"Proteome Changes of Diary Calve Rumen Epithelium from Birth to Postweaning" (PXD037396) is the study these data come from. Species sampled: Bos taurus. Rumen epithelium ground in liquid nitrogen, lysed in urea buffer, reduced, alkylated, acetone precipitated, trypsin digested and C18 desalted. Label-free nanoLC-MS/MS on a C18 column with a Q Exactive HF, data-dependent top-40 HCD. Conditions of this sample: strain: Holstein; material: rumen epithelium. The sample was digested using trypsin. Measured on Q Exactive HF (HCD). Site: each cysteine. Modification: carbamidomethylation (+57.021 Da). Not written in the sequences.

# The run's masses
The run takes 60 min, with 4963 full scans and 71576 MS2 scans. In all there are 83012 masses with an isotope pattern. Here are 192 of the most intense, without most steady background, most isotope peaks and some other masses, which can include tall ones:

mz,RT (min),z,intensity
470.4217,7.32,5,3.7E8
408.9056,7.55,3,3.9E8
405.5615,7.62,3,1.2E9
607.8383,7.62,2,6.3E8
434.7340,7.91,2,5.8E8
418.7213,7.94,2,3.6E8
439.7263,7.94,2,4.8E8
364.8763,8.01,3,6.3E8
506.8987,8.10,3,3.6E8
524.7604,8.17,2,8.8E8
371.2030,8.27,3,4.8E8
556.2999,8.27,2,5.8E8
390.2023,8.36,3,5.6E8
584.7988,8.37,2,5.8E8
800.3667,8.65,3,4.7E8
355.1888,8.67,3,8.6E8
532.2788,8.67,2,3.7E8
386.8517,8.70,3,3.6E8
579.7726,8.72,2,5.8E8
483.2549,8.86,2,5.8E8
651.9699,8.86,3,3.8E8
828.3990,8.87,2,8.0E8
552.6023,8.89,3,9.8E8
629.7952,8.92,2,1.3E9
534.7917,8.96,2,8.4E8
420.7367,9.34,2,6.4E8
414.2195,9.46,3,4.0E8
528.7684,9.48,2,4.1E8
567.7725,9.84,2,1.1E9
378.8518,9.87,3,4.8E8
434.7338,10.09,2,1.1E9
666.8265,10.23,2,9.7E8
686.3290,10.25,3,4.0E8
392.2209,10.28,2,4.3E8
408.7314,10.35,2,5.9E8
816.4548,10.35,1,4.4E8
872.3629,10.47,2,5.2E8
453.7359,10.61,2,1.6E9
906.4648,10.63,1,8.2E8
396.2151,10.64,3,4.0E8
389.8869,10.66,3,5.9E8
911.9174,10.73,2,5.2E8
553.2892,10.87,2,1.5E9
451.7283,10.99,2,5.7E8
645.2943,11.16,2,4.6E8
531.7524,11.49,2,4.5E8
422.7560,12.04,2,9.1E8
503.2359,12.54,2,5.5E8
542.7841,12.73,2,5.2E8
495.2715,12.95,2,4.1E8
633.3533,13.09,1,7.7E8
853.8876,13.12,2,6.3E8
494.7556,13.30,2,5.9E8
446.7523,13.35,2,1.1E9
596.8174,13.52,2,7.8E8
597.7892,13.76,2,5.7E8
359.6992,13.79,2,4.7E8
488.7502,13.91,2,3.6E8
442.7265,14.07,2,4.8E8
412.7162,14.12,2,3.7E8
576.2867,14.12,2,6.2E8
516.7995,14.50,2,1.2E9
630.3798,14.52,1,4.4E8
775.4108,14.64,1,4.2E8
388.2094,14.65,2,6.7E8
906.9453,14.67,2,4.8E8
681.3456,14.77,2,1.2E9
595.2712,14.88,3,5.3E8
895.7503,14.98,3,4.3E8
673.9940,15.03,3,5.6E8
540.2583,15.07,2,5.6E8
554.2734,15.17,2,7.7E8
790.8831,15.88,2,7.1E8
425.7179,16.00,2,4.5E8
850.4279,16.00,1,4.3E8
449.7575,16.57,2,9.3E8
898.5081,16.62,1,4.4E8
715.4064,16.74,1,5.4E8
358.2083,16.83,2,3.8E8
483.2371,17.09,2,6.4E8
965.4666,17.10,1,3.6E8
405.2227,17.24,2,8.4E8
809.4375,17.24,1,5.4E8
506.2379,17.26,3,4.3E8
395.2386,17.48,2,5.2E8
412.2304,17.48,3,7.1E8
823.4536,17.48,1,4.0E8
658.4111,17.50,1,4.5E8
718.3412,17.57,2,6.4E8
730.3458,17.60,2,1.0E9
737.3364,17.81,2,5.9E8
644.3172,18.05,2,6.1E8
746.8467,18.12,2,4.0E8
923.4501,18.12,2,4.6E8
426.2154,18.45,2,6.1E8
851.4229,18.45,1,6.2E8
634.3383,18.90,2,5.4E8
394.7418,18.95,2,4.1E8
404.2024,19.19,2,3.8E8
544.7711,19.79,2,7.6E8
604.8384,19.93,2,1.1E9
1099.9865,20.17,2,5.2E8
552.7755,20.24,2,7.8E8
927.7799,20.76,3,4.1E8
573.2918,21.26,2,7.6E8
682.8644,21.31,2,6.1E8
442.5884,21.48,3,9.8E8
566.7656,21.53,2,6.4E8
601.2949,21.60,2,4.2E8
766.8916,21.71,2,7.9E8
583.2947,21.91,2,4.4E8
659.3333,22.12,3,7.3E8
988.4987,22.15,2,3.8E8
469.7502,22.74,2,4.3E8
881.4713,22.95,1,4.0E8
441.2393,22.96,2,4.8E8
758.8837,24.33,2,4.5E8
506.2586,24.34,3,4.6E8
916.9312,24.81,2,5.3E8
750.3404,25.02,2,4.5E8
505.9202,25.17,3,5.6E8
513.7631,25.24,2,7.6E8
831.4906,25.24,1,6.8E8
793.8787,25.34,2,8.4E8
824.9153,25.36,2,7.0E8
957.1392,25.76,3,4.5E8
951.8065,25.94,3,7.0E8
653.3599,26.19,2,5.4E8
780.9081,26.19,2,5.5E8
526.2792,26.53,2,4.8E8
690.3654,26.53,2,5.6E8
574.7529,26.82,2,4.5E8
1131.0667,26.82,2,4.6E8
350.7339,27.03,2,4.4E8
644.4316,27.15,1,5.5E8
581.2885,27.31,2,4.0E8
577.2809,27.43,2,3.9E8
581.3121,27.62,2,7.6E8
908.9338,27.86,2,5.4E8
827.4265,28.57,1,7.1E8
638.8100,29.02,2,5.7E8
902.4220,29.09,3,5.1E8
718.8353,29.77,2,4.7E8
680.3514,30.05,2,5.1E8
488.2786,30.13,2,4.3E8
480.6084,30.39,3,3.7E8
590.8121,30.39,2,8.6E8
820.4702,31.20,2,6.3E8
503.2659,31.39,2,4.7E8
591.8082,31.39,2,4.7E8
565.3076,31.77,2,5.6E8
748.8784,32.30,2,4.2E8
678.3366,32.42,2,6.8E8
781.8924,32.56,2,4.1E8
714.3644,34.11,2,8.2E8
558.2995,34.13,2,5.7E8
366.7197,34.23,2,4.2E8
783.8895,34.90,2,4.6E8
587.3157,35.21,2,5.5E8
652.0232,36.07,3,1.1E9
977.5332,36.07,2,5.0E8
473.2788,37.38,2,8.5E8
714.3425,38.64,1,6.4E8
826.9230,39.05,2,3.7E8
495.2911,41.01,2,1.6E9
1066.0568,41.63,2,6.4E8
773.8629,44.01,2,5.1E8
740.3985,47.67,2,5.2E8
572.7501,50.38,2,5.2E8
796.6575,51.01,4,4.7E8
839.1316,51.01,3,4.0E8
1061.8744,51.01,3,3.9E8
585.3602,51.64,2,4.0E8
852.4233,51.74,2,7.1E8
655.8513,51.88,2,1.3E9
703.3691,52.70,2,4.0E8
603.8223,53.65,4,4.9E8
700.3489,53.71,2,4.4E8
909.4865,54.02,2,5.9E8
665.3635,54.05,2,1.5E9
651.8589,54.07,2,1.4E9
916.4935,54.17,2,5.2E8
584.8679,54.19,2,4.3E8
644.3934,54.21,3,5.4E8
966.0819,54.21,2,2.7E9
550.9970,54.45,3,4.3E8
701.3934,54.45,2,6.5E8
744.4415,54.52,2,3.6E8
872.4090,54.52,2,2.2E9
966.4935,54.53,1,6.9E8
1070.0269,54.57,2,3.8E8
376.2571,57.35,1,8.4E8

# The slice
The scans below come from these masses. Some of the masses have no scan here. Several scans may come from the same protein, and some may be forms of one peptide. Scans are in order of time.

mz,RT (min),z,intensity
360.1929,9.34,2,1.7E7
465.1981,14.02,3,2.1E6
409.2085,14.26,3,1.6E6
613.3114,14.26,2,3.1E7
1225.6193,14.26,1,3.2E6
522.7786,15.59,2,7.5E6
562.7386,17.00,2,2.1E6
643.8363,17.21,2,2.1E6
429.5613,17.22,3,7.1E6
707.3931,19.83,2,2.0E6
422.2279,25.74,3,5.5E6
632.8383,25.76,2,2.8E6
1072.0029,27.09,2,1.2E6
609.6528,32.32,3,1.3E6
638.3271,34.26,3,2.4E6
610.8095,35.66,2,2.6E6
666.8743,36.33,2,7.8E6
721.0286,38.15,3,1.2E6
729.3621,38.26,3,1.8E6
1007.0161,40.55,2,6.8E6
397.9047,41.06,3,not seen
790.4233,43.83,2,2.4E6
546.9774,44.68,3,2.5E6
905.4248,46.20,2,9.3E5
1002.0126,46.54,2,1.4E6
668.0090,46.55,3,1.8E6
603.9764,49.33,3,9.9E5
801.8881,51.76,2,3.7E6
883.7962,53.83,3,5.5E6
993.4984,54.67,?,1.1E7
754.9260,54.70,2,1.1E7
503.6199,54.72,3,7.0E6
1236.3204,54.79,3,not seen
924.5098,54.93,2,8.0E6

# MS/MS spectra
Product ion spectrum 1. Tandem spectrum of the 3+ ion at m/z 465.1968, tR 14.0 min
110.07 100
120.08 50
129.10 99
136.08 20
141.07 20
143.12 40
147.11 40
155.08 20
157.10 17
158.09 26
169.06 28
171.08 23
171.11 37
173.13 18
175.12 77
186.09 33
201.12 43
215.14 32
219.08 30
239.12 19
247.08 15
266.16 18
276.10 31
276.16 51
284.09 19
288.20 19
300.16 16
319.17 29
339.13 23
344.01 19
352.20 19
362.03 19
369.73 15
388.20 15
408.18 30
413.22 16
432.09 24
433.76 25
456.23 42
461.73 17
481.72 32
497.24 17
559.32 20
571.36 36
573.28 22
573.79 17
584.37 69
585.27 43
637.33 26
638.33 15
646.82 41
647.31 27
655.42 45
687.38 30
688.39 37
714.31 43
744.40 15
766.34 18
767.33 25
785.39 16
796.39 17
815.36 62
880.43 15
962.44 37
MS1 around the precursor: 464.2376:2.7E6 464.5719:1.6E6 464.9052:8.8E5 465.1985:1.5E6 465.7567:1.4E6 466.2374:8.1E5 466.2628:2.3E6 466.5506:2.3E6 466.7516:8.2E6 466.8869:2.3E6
Peak annotations: 110.07: H immonium | 120.08: F immonium | 158.09: a2 | 169.06: b2-NH3 | 175.12: y1 | 186.09: b2 | 284.09: b3-NH3 | 319.17: y3 | 408.18: y7²⁺ | 456.23: y4 | 481.72: y8²⁺ | 585.27: y5 | 714.31: y6 | 815.36: y7 | 962.44: y8
Assignment: ANDMFTEEHGSR (99%)

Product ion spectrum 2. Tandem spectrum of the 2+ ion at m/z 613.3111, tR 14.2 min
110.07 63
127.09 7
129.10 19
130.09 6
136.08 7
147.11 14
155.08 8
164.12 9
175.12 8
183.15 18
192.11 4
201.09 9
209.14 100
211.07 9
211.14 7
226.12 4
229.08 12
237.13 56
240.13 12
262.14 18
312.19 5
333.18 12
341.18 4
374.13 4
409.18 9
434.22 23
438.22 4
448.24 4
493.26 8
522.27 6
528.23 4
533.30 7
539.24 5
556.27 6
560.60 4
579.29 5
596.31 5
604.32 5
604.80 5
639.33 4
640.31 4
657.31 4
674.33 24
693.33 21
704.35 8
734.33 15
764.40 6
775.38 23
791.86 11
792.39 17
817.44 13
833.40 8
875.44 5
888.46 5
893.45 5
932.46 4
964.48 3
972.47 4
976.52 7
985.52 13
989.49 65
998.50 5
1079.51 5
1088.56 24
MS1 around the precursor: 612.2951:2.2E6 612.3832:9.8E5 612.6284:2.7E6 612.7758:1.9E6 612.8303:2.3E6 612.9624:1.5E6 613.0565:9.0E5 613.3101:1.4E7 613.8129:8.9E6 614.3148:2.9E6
Peak annotations: 110.07: H immonium | 129.10: y1-H2O | 130.09: y1-NH3 | 147.11: y1 | 209.14: a2 | 237.13: b2 | 262.14: y2 | 333.18: y3 | 409.18: b4 | 434.22: y4 | 438.22: b9-H2O²⁺ | 522.27: b5 | 533.30: y5 | 579.29: b6 | 604.80: precursor-NH3²⁺ | 693.33: b7 | 704.35: y7 | 775.38: b8-NH3 | 817.44: y8 | 875.44: b9-H2O | 893.45: b9 | 932.46: y9 | 964.48: b10 | 972.47: y10-NH3 | 989.49: y10 | 1079.51: b11 | 1088.56: y11
Assignment: HVGDLGNVTADK (99%)

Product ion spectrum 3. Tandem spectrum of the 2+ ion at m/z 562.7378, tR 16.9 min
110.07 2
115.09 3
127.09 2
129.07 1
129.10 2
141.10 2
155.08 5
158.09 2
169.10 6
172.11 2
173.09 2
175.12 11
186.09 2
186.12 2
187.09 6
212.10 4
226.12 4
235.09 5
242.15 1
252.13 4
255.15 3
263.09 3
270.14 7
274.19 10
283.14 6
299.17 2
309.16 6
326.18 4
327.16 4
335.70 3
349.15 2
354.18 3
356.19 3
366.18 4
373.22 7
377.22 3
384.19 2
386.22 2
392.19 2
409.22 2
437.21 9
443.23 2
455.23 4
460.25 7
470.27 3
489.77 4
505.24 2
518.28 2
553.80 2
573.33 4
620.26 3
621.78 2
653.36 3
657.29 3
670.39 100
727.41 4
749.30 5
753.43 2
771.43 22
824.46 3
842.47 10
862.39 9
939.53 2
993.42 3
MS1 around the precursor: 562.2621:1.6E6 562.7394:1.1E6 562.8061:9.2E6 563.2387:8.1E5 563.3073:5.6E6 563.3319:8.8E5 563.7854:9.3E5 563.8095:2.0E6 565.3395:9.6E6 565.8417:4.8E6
Peak annotations: 158.09: y1-NH3 | 175.12: y1 | 235.09: a2 | 263.09: b2 | 505.24: y4 | 620.26: y5 | 749.30: y6 | 862.39: y7 | 993.42: y8
Assignment: MMLEDQSDR (90%)

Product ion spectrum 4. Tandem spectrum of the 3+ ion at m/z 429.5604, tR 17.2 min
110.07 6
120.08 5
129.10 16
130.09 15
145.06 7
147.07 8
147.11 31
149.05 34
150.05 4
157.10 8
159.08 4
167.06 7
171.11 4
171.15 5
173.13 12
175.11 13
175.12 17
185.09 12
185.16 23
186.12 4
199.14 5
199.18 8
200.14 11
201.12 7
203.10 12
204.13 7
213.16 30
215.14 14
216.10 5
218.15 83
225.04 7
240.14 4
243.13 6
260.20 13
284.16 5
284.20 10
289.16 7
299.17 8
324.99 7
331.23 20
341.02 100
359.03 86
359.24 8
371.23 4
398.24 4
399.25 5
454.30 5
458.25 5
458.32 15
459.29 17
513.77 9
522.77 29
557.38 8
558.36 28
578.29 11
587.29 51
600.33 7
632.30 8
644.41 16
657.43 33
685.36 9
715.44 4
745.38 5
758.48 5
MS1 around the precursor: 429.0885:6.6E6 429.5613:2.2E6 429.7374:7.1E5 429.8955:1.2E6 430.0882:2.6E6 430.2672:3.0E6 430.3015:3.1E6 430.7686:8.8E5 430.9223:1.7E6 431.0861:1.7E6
Peak annotations: 175.12: y1 | 215.14: a2 | 243.13: b2 | 458.25: y7²⁺ | 513.77: y8-H2O²⁺ | 522.77: y8²⁺ | 578.29: y9-H2O²⁺ | 587.29: y9²⁺ | 685.36: y5-NH3
Assignment: IEENVEELRR (90%)
Likely also present: TTVVAQLK (2+), giving 147.11: y1 | 203.10: b2 | 260.20: y2 | 459.29: y4 | 558.36: y5 | 600.33: b6 | 657.43: y6

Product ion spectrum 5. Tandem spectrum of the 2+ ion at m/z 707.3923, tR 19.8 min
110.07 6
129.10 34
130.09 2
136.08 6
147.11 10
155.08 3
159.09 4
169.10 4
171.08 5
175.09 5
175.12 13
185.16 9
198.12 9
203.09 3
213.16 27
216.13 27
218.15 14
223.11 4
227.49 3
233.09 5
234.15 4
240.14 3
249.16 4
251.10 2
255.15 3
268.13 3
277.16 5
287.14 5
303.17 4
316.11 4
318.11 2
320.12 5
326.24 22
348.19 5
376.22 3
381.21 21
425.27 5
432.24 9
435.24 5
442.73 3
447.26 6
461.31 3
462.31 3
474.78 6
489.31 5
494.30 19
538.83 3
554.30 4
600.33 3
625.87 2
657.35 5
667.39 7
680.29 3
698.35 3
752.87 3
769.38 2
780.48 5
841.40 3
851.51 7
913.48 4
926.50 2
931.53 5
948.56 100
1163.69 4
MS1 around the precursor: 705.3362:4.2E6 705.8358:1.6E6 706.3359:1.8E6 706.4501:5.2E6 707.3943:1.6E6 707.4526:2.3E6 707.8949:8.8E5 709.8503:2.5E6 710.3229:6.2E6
Peak annotations: 110.07: H immonium | 136.08: Y immonium | 175.12: y1 | 223.11: a2 | 233.09: b2-H2O | 251.10: b2 | 303.17: internal SSK | 320.12: b3-H2O | 425.27: y3 | 474.78: y8²⁺ | 538.83: y9²⁺ | 554.30: y4 | 625.87: y11²⁺ | 667.39: y5 | 780.48: y6 | 851.51: y7 | 931.53: y8-NH3 | 948.56: y8 | 1163.69: y10
Assignment: YSSKPAIIEHLR (99%)

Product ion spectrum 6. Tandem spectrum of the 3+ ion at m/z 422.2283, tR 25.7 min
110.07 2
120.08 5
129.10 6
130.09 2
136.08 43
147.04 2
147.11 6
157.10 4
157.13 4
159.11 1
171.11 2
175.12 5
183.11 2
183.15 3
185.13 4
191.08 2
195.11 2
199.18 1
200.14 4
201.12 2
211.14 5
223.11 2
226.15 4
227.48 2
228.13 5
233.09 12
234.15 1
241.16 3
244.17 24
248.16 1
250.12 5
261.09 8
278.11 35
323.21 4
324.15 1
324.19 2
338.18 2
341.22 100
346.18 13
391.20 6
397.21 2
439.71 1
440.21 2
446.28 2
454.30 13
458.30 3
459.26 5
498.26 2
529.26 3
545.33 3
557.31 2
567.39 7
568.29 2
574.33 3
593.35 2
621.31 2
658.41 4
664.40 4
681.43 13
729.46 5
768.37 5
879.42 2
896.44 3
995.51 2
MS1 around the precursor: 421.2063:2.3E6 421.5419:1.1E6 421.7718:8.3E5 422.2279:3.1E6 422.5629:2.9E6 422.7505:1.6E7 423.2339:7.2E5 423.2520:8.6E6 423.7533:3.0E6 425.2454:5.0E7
Peak annotations: 110.07: H immonium | 120.08: F immonium | 129.10: y1-H2O | 130.09: y1-NH3 | 136.08: Y immonium | 147.11: y1 | 171.11: b2 | 234.15: y2 | 397.21: y3 | 439.71: y7-H2O²⁺ | 440.21: y7-NH3²⁺ | 498.26: y8²⁺ | 621.31: y5 | 768.37: y6 | 879.42: y7-NH3 | 896.44: y7 | 995.51: y8
Assignment: IGVVQFSHYSK (99%)

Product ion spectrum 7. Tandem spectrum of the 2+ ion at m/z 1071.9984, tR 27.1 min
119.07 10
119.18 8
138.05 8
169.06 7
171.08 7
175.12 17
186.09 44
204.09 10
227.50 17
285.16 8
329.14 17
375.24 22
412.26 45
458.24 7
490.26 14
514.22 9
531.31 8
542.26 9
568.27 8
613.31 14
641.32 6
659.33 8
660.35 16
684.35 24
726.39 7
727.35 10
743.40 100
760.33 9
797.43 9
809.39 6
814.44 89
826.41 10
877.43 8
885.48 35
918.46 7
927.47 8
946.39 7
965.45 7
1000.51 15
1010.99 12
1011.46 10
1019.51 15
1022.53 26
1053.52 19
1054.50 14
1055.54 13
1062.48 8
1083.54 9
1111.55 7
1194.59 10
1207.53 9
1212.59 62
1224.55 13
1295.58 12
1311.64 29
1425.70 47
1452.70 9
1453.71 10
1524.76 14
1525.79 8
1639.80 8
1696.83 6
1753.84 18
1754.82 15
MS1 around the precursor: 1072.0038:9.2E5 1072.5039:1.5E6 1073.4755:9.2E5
Peak annotations: none made
Assignment: not identified

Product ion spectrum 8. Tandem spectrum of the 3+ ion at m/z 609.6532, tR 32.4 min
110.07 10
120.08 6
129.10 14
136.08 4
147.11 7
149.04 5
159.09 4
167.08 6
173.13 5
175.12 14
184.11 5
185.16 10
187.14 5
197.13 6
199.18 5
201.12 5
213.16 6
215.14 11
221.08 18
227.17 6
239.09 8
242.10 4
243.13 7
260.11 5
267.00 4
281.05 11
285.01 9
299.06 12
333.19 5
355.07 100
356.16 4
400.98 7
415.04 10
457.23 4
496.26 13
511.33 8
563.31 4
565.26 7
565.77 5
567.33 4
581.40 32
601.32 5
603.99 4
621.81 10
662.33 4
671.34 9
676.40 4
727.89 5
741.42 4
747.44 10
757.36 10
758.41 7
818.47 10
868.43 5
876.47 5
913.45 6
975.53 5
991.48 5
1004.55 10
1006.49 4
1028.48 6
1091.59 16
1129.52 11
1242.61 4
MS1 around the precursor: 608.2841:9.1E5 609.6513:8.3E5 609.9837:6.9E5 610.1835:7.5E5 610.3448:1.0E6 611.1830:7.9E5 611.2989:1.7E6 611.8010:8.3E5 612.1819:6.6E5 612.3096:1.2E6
Peak annotations: 110.07: H immonium | 129.10: y1-H2O | 147.11: y1 | 242.10: b2-H2O | 260.11: b2 | 356.16: b3-NH3 | 457.23: y8²⁺ | 565.26: y10²⁺ | 567.33: b5-H2O | 621.81: y11²⁺ | 662.33: y12-H2O²⁺ | 671.34: y12²⁺ | 727.89: y13²⁺ | 757.36: y6 | 913.45: y8 | 1028.48: y9 | 1129.52: y10 | 1242.61: y11
Assignment: QMLIVITDGVSHDRDK (99%)

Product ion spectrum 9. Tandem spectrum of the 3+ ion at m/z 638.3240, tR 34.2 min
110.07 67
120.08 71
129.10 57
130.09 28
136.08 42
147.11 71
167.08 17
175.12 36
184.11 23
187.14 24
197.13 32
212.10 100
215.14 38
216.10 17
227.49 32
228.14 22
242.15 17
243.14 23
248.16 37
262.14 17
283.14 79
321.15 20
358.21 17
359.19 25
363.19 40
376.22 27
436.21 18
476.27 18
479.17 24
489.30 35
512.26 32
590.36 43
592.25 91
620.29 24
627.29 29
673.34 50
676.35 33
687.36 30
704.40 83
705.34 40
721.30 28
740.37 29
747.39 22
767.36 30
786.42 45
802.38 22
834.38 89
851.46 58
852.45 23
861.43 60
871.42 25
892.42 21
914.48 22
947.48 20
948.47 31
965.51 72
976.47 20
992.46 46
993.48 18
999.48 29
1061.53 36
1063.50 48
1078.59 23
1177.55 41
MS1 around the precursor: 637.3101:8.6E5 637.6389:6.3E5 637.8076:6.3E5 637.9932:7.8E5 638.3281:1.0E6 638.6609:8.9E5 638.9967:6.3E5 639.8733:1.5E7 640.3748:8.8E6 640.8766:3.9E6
Peak annotations: 110.07: H immonium | 120.08: F immonium | 175.12: y1 | 436.21: y7²⁺ | 512.26: y4 | 627.29: y5 | 673.34: b6 | 740.37: y6 | 786.42: b7 | 871.42: y7 | 914.48: b8 | 999.48: y8
Assignment: RPFSQGLQQMIDHEAR (99%)

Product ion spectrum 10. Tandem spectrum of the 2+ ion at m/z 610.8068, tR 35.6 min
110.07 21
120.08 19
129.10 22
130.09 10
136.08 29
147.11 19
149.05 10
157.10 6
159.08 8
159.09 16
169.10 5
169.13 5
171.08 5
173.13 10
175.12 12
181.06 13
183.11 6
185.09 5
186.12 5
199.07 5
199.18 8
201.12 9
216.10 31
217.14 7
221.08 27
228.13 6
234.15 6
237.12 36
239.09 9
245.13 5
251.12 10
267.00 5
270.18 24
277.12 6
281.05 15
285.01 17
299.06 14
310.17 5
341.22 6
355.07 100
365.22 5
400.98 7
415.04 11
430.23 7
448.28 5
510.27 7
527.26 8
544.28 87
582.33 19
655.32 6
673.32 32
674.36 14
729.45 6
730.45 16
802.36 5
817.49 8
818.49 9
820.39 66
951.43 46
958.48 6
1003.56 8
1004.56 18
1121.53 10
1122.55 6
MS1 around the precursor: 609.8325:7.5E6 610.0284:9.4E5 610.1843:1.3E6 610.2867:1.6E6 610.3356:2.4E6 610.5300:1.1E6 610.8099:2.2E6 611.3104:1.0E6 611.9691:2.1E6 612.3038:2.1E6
Peak annotations: 120.08: F immonium | 129.10: a2 | 157.10: b2 | 175.12: y1 | 216.10: internal SAG | 270.18: b3 | 527.26: y6-NH3 | 544.28: y6 | 655.32: y7-H2O | 673.32: y7 | 820.39: y8 | 951.43: y9 | 1121.53: y11
Assignment: VGIMFEPSAGGR (99%)

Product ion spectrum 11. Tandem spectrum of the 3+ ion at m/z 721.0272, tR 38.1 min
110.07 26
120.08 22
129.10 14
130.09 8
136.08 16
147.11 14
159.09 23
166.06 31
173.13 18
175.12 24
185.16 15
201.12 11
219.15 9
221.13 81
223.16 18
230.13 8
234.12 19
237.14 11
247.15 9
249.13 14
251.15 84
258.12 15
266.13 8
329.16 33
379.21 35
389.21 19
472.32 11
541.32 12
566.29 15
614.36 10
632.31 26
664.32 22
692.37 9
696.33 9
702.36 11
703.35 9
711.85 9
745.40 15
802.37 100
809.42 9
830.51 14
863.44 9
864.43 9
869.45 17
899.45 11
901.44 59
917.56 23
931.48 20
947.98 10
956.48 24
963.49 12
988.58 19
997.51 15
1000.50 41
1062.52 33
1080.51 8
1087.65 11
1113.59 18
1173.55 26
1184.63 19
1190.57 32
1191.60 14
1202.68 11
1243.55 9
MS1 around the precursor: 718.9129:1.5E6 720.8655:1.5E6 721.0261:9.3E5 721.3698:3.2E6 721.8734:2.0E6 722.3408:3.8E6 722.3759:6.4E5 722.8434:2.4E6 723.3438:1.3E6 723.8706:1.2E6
Peak annotations: 110.07: H immonium | 120.08: F immonium | 175.12: y1 | 221.13: a2 | 249.13: b2 | 472.32: y4 | 830.51: y8 | 863.44: y17²⁺ | 901.44: b18²⁺ | 917.56: y9 | 947.98: y19-NH3²⁺ | 956.48: y19²⁺ | 988.58: y10 | 1087.65: y11 | 1202.68: y12 | 1243.55: b12
Assignment: TFDANTGNHDVASGSTILALR selected as M+1 (98%)

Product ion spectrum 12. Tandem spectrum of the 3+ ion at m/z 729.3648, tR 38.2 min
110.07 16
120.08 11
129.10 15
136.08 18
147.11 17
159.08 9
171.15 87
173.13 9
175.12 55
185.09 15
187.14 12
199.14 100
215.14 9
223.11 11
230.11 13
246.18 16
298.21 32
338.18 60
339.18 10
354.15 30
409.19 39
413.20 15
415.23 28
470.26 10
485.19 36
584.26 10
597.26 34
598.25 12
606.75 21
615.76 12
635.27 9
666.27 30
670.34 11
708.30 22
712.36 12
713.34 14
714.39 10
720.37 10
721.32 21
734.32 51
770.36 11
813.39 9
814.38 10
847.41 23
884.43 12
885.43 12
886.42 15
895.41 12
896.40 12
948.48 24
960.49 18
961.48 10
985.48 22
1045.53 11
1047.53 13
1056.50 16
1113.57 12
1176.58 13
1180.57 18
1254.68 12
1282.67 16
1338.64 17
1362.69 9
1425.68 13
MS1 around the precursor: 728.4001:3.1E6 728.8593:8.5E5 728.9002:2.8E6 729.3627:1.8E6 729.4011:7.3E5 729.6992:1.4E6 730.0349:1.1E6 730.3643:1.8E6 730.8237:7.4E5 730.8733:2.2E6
Peak annotations: 110.07: H immonium | 136.08: Y immonium | 159.08: internal GT | 171.15: a2 | 175.12: y1 | 199.14: b2 | 298.21: b3 | 338.18: y2 | 597.26: y5 | 713.34: y13²⁺ | 734.32: y6 | 770.36: y14²⁺ | 847.41: y7 | 895.41: y16²⁺ | 960.49: y8 | 985.48: y18-H2O²⁺ | 1045.53: b11-H2O | 1180.57: y10 | 1338.64: y12 | 1425.68: y13
Assignment: VVVVSYNSGTGYLIHGSDYR (99%)

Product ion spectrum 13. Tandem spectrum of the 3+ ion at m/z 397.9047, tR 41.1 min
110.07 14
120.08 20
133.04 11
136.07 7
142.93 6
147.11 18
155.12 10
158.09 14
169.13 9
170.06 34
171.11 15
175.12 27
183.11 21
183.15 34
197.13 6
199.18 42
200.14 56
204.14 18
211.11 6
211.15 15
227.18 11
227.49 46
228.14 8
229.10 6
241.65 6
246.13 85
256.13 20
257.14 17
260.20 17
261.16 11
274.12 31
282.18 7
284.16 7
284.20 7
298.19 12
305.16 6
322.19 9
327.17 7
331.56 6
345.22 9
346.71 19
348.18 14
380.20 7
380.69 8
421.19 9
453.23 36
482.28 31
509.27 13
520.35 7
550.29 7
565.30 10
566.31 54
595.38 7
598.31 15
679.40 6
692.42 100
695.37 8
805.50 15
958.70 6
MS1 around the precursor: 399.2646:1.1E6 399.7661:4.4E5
Peak annotations: 110.07: H immonium | 133.04: C(cam) immonium | 158.09: y1-NH3 | 175.12: y1 | 199.18: a2 | 227.18: b2 | 241.65: y4²⁺ | 298.19: y5²⁺ | 345.22: y3 | 346.71: y6²⁺ | 482.28: y4 | 595.38: y5 | 692.42: y6 | 805.50: y7
Assignment: LLCLPIHGIR (99%)

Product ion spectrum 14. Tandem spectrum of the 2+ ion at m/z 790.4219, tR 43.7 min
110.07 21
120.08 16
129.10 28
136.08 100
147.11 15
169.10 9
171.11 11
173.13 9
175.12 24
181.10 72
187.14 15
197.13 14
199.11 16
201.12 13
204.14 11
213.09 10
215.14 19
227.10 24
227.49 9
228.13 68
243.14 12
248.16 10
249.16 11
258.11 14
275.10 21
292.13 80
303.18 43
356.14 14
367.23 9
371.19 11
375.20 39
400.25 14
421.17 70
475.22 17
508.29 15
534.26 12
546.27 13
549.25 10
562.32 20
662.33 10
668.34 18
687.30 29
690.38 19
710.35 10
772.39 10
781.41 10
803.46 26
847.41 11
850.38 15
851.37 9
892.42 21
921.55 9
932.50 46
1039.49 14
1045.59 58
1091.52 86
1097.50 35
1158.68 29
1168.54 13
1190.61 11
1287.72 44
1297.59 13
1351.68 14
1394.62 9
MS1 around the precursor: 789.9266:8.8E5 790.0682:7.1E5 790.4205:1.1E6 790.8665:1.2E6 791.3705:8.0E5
Peak annotations: 129.10: y1-H2O | 136.08: Y immonium | 147.11: y1 | 248.16: y2 | 275.10: b2-NH3 | 292.13: b2 | 371.19: internal QEI | 421.17: b3 | 534.26: b4 | 562.32: y5 | 690.38: y6 | 781.41: precursor-NH3²⁺ | 803.46: y7 | 932.50: y8 | 1045.59: y9 | 1158.68: y10 | 1287.72: y11
Assignment: YQEIIELQNSLTK selected as M+1 (99%)

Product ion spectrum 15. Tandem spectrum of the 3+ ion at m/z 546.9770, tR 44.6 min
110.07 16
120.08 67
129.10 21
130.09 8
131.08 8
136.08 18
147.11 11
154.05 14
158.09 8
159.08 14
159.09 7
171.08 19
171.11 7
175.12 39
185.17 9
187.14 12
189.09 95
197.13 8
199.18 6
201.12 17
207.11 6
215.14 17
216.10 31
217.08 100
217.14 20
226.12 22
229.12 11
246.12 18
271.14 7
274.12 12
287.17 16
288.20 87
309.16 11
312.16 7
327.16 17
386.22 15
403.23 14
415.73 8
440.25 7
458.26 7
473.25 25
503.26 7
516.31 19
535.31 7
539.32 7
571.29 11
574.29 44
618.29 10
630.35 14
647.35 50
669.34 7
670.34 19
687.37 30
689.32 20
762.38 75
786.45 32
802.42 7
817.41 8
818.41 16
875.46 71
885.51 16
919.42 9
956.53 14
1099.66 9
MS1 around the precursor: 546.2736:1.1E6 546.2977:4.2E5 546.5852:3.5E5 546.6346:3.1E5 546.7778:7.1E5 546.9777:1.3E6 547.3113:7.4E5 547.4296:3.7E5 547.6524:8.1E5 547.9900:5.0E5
Peak annotations: 131.08: a2 | 158.09: y1-NH3 | 159.08: b2 | 175.12: y1 | 216.10: b3 | 309.16: internal PQT-H2O | 327.16: internal PQT | 386.22: y4 | 440.25: internal PQTL | 473.25: y5 | 539.32: internal PQTLV | 574.29: y6 | 670.34: y7-NH3 | 687.37: y7 | 786.45: y8 | 885.51: y9 | 1099.66: y11
Assignment: SAGVPQTLVVITSGGPR (99%)

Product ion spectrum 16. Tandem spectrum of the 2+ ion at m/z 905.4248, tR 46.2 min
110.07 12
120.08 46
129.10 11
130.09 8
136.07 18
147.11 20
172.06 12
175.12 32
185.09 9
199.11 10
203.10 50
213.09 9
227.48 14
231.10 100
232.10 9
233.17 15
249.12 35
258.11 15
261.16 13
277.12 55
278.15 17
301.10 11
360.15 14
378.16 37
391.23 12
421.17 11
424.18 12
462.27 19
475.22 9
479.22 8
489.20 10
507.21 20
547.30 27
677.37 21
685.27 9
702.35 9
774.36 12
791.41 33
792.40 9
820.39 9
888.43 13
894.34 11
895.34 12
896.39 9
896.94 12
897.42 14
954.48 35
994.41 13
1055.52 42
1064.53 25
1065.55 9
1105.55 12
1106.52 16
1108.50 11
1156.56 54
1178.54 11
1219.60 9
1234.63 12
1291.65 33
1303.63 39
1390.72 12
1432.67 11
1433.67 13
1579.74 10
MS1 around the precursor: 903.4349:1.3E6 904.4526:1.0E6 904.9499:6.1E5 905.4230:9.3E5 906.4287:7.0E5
Peak annotations: 120.08: F immonium | 129.10: y1-H2O | 130.09: y1-NH3 | 136.07: Y immonium | 147.11: y1 | 203.10: a2 | 213.09: b2-H2O | 231.10: b2 | 249.12: internal FT | 277.12: internal EF | 278.15: y2 | 360.15: b3-H2O | 378.16: b3 | 391.23: y3 | 424.18: internal FEF | 462.27: y4 | 489.20: b4-H2O | 507.21: b4 | 677.37: y6 | 791.41: y7 | 954.48: y8 | 1055.52: y9 | 1156.56: y10 | 1303.63: y11 | 1432.67: y12 | 1433.67: y12 M+1 | 1579.74: y13
Assignment: TEFEFTTYNSQALMK (99%)

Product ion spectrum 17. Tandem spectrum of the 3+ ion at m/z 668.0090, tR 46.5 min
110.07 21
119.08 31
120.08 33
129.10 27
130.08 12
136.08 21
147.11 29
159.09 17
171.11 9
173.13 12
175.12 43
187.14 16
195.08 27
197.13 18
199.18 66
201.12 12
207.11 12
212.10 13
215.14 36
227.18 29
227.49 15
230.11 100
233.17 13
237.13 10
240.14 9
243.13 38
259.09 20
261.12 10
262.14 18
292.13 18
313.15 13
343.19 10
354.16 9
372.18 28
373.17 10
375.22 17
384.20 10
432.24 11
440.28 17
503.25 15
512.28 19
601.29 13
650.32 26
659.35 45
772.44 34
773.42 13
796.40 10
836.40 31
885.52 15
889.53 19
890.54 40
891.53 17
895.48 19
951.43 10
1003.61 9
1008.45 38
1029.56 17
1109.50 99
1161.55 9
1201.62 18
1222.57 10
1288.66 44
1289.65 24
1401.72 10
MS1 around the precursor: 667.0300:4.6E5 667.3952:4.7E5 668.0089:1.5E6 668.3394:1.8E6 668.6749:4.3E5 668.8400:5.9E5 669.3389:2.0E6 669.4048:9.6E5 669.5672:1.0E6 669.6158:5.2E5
Peak annotations: 110.07: H immonium | 120.08: F immonium | 129.10: y1-H2O | 130.08: y1-NH3 | 147.11: y1 | 212.10: b2-H2O | 230.11: b2 | 343.19: b3 | 354.16: internal LEE-H2O | 372.18: internal LEE | 373.17: internal ISGD | 375.22: y3 | 384.20: internal FHV | 512.28: y4 | 601.29: b5 | 659.35: y5 | 772.44: y6 | 885.52: y7 | 1029.56: y9 | 1201.62: y11 | 1288.66: y12 | 1401.72: y13
Assignment: TQLEEISGDGSLIFHVEK (99%)
Likely also present: ILTGDWFQEAR (2+), giving 175.12: y1 | 227.18: b2 | 650.32: y5 | 836.40: y6 | 951.43: y7 | 1008.45: y8 | 1109.50: y9 | 1161.55: b10

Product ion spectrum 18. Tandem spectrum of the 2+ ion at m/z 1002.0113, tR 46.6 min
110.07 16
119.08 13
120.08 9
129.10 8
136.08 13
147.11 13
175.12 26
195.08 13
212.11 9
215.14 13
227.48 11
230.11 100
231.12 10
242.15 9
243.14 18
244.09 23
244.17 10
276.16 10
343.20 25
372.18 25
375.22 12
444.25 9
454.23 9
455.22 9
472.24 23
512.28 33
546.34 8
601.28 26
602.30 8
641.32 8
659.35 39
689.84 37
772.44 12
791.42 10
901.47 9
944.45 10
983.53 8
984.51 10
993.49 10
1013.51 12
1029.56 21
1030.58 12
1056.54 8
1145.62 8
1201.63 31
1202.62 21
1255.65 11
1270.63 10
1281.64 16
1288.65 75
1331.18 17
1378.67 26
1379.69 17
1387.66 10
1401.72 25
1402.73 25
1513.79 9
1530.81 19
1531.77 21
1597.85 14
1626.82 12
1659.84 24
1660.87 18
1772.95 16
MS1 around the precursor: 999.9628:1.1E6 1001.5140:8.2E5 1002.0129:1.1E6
Peak annotations: 110.07: H immonium | 120.08: F immonium | 129.10: y1-H2O | 147.11: y1 | 212.11: b2-H2O | 230.11: b2 | 276.16: y2 | 343.20: b3 | 372.18: internal LEE | 375.22: y3 | 454.23: b4-H2O | 455.22: b4-NH3 | 472.24: b4 | 512.28: y4 | 601.28: b5 | 659.35: y5 | 772.44: y6 | 1029.56: y9 | 1201.63: y11 | 1270.63: y12-H2O | 1288.65: y12 | 1401.72: y13 | 1402.73: y13 M+1 | 1530.81: y14 | 1659.84: y15
Assignment: TQLEEISGDGSLIFHVEK selected as M+1 (99%)

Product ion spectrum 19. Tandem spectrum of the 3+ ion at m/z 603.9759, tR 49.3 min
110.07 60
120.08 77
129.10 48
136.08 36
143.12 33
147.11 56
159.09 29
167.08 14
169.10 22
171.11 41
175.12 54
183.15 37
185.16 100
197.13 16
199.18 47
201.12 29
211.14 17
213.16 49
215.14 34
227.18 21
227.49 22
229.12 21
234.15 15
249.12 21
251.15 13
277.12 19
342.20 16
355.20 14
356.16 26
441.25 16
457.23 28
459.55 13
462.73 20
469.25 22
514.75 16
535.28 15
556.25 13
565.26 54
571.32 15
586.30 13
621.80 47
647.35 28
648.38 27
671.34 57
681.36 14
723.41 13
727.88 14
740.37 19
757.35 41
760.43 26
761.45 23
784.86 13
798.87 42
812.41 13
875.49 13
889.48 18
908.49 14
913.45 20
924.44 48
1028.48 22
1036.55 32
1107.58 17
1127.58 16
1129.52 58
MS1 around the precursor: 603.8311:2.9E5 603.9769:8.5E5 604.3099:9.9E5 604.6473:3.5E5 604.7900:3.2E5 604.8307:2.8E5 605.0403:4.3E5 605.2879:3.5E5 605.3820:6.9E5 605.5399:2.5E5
Compared with scan 8, the neutral mass is about 17.03 Da lighter. The peaks in common include scan 8's y8, y8²⁺, y9, y10, y10²⁺, y11²⁺, y12²⁺ and y13²⁺.
Peak annotations: 110.07: H immonium | 129.10: y1-H2O | 147.11: y1 | 356.16: b3 | 441.25: a4 | 457.23: y8²⁺ | 469.25: b4 | 514.75: y9²⁺ | 556.25: y10-H2O²⁺ | 565.26: y10²⁺ | 621.80: y11²⁺ | 671.34: y12²⁺ | 727.88: y13²⁺ | 757.35: y6 | 913.45: y8 | 1028.48: y9 | 1036.55: b10-NH3 | 1129.52: y10
Assignment: (pyro)-QMLIVITDGVSHDRDK (99%)

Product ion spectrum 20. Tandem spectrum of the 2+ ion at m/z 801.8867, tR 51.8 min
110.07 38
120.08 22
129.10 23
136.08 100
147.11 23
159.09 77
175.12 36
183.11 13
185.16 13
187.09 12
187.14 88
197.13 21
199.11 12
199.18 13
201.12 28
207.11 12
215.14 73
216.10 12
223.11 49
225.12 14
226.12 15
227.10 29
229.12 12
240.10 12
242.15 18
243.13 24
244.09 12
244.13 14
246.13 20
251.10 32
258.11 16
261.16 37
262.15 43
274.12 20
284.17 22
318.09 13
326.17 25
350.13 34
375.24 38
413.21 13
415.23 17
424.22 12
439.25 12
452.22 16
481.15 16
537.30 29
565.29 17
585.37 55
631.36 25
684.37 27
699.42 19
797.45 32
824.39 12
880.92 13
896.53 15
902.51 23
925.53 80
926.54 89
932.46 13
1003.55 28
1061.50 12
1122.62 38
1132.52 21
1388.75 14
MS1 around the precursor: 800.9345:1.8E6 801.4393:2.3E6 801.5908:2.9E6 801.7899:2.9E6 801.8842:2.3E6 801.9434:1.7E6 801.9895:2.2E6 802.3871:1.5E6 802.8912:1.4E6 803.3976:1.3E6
Peak annotations: 120.08: F immonium | 129.10: y1-H2O | 136.08: Y immonium | 147.11: y1 | 223.11: a2 | 251.10: b2 | 261.16: y2 | 318.09: internal SDD | 326.17: internal PEV | 424.22: internal LFY | 439.25: internal PEVL | 481.15: b4 | 537.30: y4 | 684.37: y5 | 797.45: y6 | 1122.62: y9
Assignment: YSDDPEVLFYLNK (99%)

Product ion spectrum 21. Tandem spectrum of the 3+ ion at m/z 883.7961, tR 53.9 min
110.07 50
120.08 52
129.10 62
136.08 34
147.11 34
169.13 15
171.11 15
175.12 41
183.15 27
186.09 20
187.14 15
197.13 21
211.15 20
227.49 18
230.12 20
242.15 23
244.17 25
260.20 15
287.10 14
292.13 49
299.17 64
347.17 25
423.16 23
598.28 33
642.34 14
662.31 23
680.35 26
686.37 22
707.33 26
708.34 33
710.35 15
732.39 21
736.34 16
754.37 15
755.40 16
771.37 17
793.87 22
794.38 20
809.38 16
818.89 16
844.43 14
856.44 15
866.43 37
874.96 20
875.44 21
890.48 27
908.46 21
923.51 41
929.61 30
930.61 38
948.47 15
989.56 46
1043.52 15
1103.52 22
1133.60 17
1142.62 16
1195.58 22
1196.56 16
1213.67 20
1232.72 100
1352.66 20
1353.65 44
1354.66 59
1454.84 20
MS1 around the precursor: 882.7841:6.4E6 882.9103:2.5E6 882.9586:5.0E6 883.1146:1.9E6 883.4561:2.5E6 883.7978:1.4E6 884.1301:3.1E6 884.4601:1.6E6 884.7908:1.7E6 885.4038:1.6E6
Peak annotations: 110.07: H immonium | 129.10: y1-H2O | 147.11: y1 | 260.20: y2 | 598.28: b11²⁺ | 662.31: b12²⁺ | 710.35: b13-NH3²⁺ | 754.37: b14²⁺ | 818.89: b15²⁺ | 866.43: b16-H2O²⁺ | 875.44: b16²⁺ | 1195.58: b11 | 1213.67: y11 | 1454.84: y13
Assignment: KLDGEASDLHEQIAELQAQIAELK (90%)

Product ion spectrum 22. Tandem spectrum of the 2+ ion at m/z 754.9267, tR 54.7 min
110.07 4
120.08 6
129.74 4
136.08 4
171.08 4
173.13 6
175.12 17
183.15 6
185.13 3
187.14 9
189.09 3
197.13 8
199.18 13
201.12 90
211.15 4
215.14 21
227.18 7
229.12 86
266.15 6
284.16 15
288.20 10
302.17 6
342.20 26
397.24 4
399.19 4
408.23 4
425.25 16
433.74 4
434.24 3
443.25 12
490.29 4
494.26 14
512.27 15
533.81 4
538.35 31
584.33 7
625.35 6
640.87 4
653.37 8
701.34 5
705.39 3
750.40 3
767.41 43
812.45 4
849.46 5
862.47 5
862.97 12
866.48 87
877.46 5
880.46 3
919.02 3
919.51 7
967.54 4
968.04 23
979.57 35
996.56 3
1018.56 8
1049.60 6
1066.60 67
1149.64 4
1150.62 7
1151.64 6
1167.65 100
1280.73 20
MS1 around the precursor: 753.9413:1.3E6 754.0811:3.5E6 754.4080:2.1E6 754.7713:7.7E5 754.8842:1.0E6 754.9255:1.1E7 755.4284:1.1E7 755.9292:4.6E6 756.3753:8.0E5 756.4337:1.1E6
Peak annotations: 110.07: H immonium | 171.08: internal TS-H2O | 175.12: y1 | 187.14: internal IT-CO | 189.09: internal TS | 197.13: internal IT-H2O | 199.18: internal II-CO | 201.12: a2 | 215.14: internal IT | 227.18: internal II | 229.12: b2 | 284.16: internal ITS-H2O | 288.20: y2 | 302.17: internal ITS | 342.20: b3 | 408.23: y3-NH3 | 433.74: y7²⁺ | 443.25: b4 | 490.29: y8²⁺ | 512.27: b5-H2O | 533.81: y9²⁺ | 538.35: y4 | 584.33: y10²⁺ | 625.35: b6-H2O | 640.87: y11²⁺ | 653.37: y5 | 750.40: y6-NH3 | 767.41: y6 | 849.46: y7-NH3 | 866.48: y7 | 979.57: y8 | 1066.60: y9 | 1149.64: y10-H2O | 1150.62: y10-NH3 | 1167.65: y10 | 1280.73: y11
Assignment: DIITSIVNDLHIR (99%)

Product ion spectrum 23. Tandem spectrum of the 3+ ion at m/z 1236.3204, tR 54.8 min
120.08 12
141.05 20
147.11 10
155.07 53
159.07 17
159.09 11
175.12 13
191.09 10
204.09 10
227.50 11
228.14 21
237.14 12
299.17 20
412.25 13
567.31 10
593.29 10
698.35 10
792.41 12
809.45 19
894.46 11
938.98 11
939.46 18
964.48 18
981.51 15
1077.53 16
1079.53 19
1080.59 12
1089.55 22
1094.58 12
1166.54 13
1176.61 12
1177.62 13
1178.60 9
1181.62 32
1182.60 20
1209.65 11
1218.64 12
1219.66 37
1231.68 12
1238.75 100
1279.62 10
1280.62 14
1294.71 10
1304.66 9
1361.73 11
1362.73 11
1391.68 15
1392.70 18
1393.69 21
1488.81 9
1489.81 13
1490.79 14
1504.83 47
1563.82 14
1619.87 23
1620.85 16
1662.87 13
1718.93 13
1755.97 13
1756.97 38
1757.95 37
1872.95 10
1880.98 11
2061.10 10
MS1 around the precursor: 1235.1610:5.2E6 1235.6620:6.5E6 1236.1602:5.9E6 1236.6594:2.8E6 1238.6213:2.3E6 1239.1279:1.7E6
Relative to scan 2, the neutral mass is about 2481.33 Da heavier. Recurring here: scan 2's b2, b10 and b11.
Peak annotations: 175.12: y1 | 228.14: internal GVA | 237.14: b2 | 792.41: b8 | 894.46: y8 | 964.48: b10 | 981.51: y9 | 1079.53: b11 | 1094.58: y10 | 1181.62: y11 | 1294.71: y12 | 1504.83: y14 | 1619.87: y15 | 1718.93: y16 | 1757.95: b35-H2O²⁺
Assignment: HVGDLGNVTADKNGVAIVDIVDPLISLSGEYSIIGR (90%)

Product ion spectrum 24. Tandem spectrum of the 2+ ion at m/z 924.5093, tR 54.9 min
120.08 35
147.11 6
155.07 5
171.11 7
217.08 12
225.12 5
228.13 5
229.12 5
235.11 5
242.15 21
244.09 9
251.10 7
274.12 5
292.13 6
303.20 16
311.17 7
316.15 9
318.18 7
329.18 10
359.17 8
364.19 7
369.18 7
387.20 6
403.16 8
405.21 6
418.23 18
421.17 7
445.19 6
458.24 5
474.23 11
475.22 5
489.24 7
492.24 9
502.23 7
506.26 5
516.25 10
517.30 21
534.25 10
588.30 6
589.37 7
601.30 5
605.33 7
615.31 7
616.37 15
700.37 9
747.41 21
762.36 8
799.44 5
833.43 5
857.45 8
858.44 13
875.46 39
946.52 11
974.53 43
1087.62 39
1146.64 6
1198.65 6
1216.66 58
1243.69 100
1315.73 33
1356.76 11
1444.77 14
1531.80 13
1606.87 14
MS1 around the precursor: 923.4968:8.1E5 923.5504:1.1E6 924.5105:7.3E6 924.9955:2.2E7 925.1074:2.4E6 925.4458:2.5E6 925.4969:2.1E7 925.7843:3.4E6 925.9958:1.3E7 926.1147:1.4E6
Peak annotations: 225.12: b2-NH3 | 242.15: b2 | 311.17: b3-H2O | 329.18: b3 | 364.19: internal SYL | 474.23: b4-H2O | 475.22: b4-NH3 | 492.24: b4 | 588.30: b5-NH3 | 589.37: y5 | 605.33: b5 | 946.52: y8 | 1146.64: y10 | 1243.69: y11 | 1606.87: y14
Assignment: LQSYLPSILEDITSIR (99%)

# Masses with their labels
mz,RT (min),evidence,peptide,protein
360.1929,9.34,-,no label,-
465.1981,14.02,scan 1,ANDMFTEEHGSR,COL6A5
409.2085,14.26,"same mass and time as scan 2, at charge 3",HVGDLGNVTADK,SOD1
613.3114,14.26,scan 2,HVGDLGNVTADK,SOD1
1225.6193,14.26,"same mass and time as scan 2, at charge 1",HVGDLGNVTADK,SOD1
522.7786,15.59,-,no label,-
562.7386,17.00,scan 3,MMLEDQSDR,COL6A5
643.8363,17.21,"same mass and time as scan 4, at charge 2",IEENVEELRR,APOA4
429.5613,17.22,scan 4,IEENVEELRR,APOA4
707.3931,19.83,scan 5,YSSKPAIIEHLR,COL6A5
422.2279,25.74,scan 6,IGVVQFSHYSK,COL6A5
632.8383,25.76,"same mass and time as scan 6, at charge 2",IGVVQFSHYSK,COL6A5
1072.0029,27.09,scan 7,no label,-
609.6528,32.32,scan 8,QMLIVITDGVSHDRDK,COL6A5
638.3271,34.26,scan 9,RPFSQGLQQMIDHEAR,SPG7
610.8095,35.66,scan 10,VGIMFEPSAGGR,COL6A5
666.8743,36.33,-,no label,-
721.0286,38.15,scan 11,TFDANTGNHDVASGSTILALR selected as M+1,a variant or close relative of C1QTNF7
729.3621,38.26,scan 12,VVVVSYNSGTGYLIHGSDYR,COL6A5
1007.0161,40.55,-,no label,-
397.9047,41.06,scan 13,LLCLPIHGIR,IMPA1
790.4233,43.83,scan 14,YQEIIELQNSLTK selected as M+1,COL6A5
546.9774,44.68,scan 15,SAGVPQTLVVITSGGPR,COL6A5
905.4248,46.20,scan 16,TEFEFTTYNSQALMK,COL6A5
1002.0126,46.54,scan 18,TQLEEISGDGSLIFHVEK selected as M+1,COL6A5
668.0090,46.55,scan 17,TQLEEISGDGSLIFHVEK,COL6A5
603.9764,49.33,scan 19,(pyro)-QMLIVITDGVSHDRDK,COL6A5
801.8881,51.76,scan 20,YSDDPEVLFYLNK,COL6A5
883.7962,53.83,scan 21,KLDGEASDLHEQIAELQAQIAELK,MYH11
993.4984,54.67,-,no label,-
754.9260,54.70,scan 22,DIITSIVNDLHIR,COL6A5
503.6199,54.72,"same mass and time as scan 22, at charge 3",DIITSIVNDLHIR,COL6A5
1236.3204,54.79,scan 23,HVGDLGNVTADKNGVAIVDIVDPLISLSGEYSIIGR,SOD1
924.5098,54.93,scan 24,LQSYLPSILEDITSIR,COL6A5

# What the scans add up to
- Scans 1, 3, 5, 6, 8, 10, 12, 14, 15, 16, 17, 18, 19, 20, 22 and 24: 14 peptides of Collagen alpha-5(VI) chain (COL6A5, A0A3Q1LXW3). These scans cover residues 664-674, 766-783, 855-879, 897-908, 915-930, 1050-1062, 1088-1099, 1101-1117, 1214-1229, 1315-1323, 1776-1788, 1798-1817 and 2024-2038 of its 2606 residues.
- Scans 2 and 23: 2 peptides of Superoxide dismutase [Cu-Zn] (SOD1, P00442). These scans cover residues 79-114 of its 152 residues.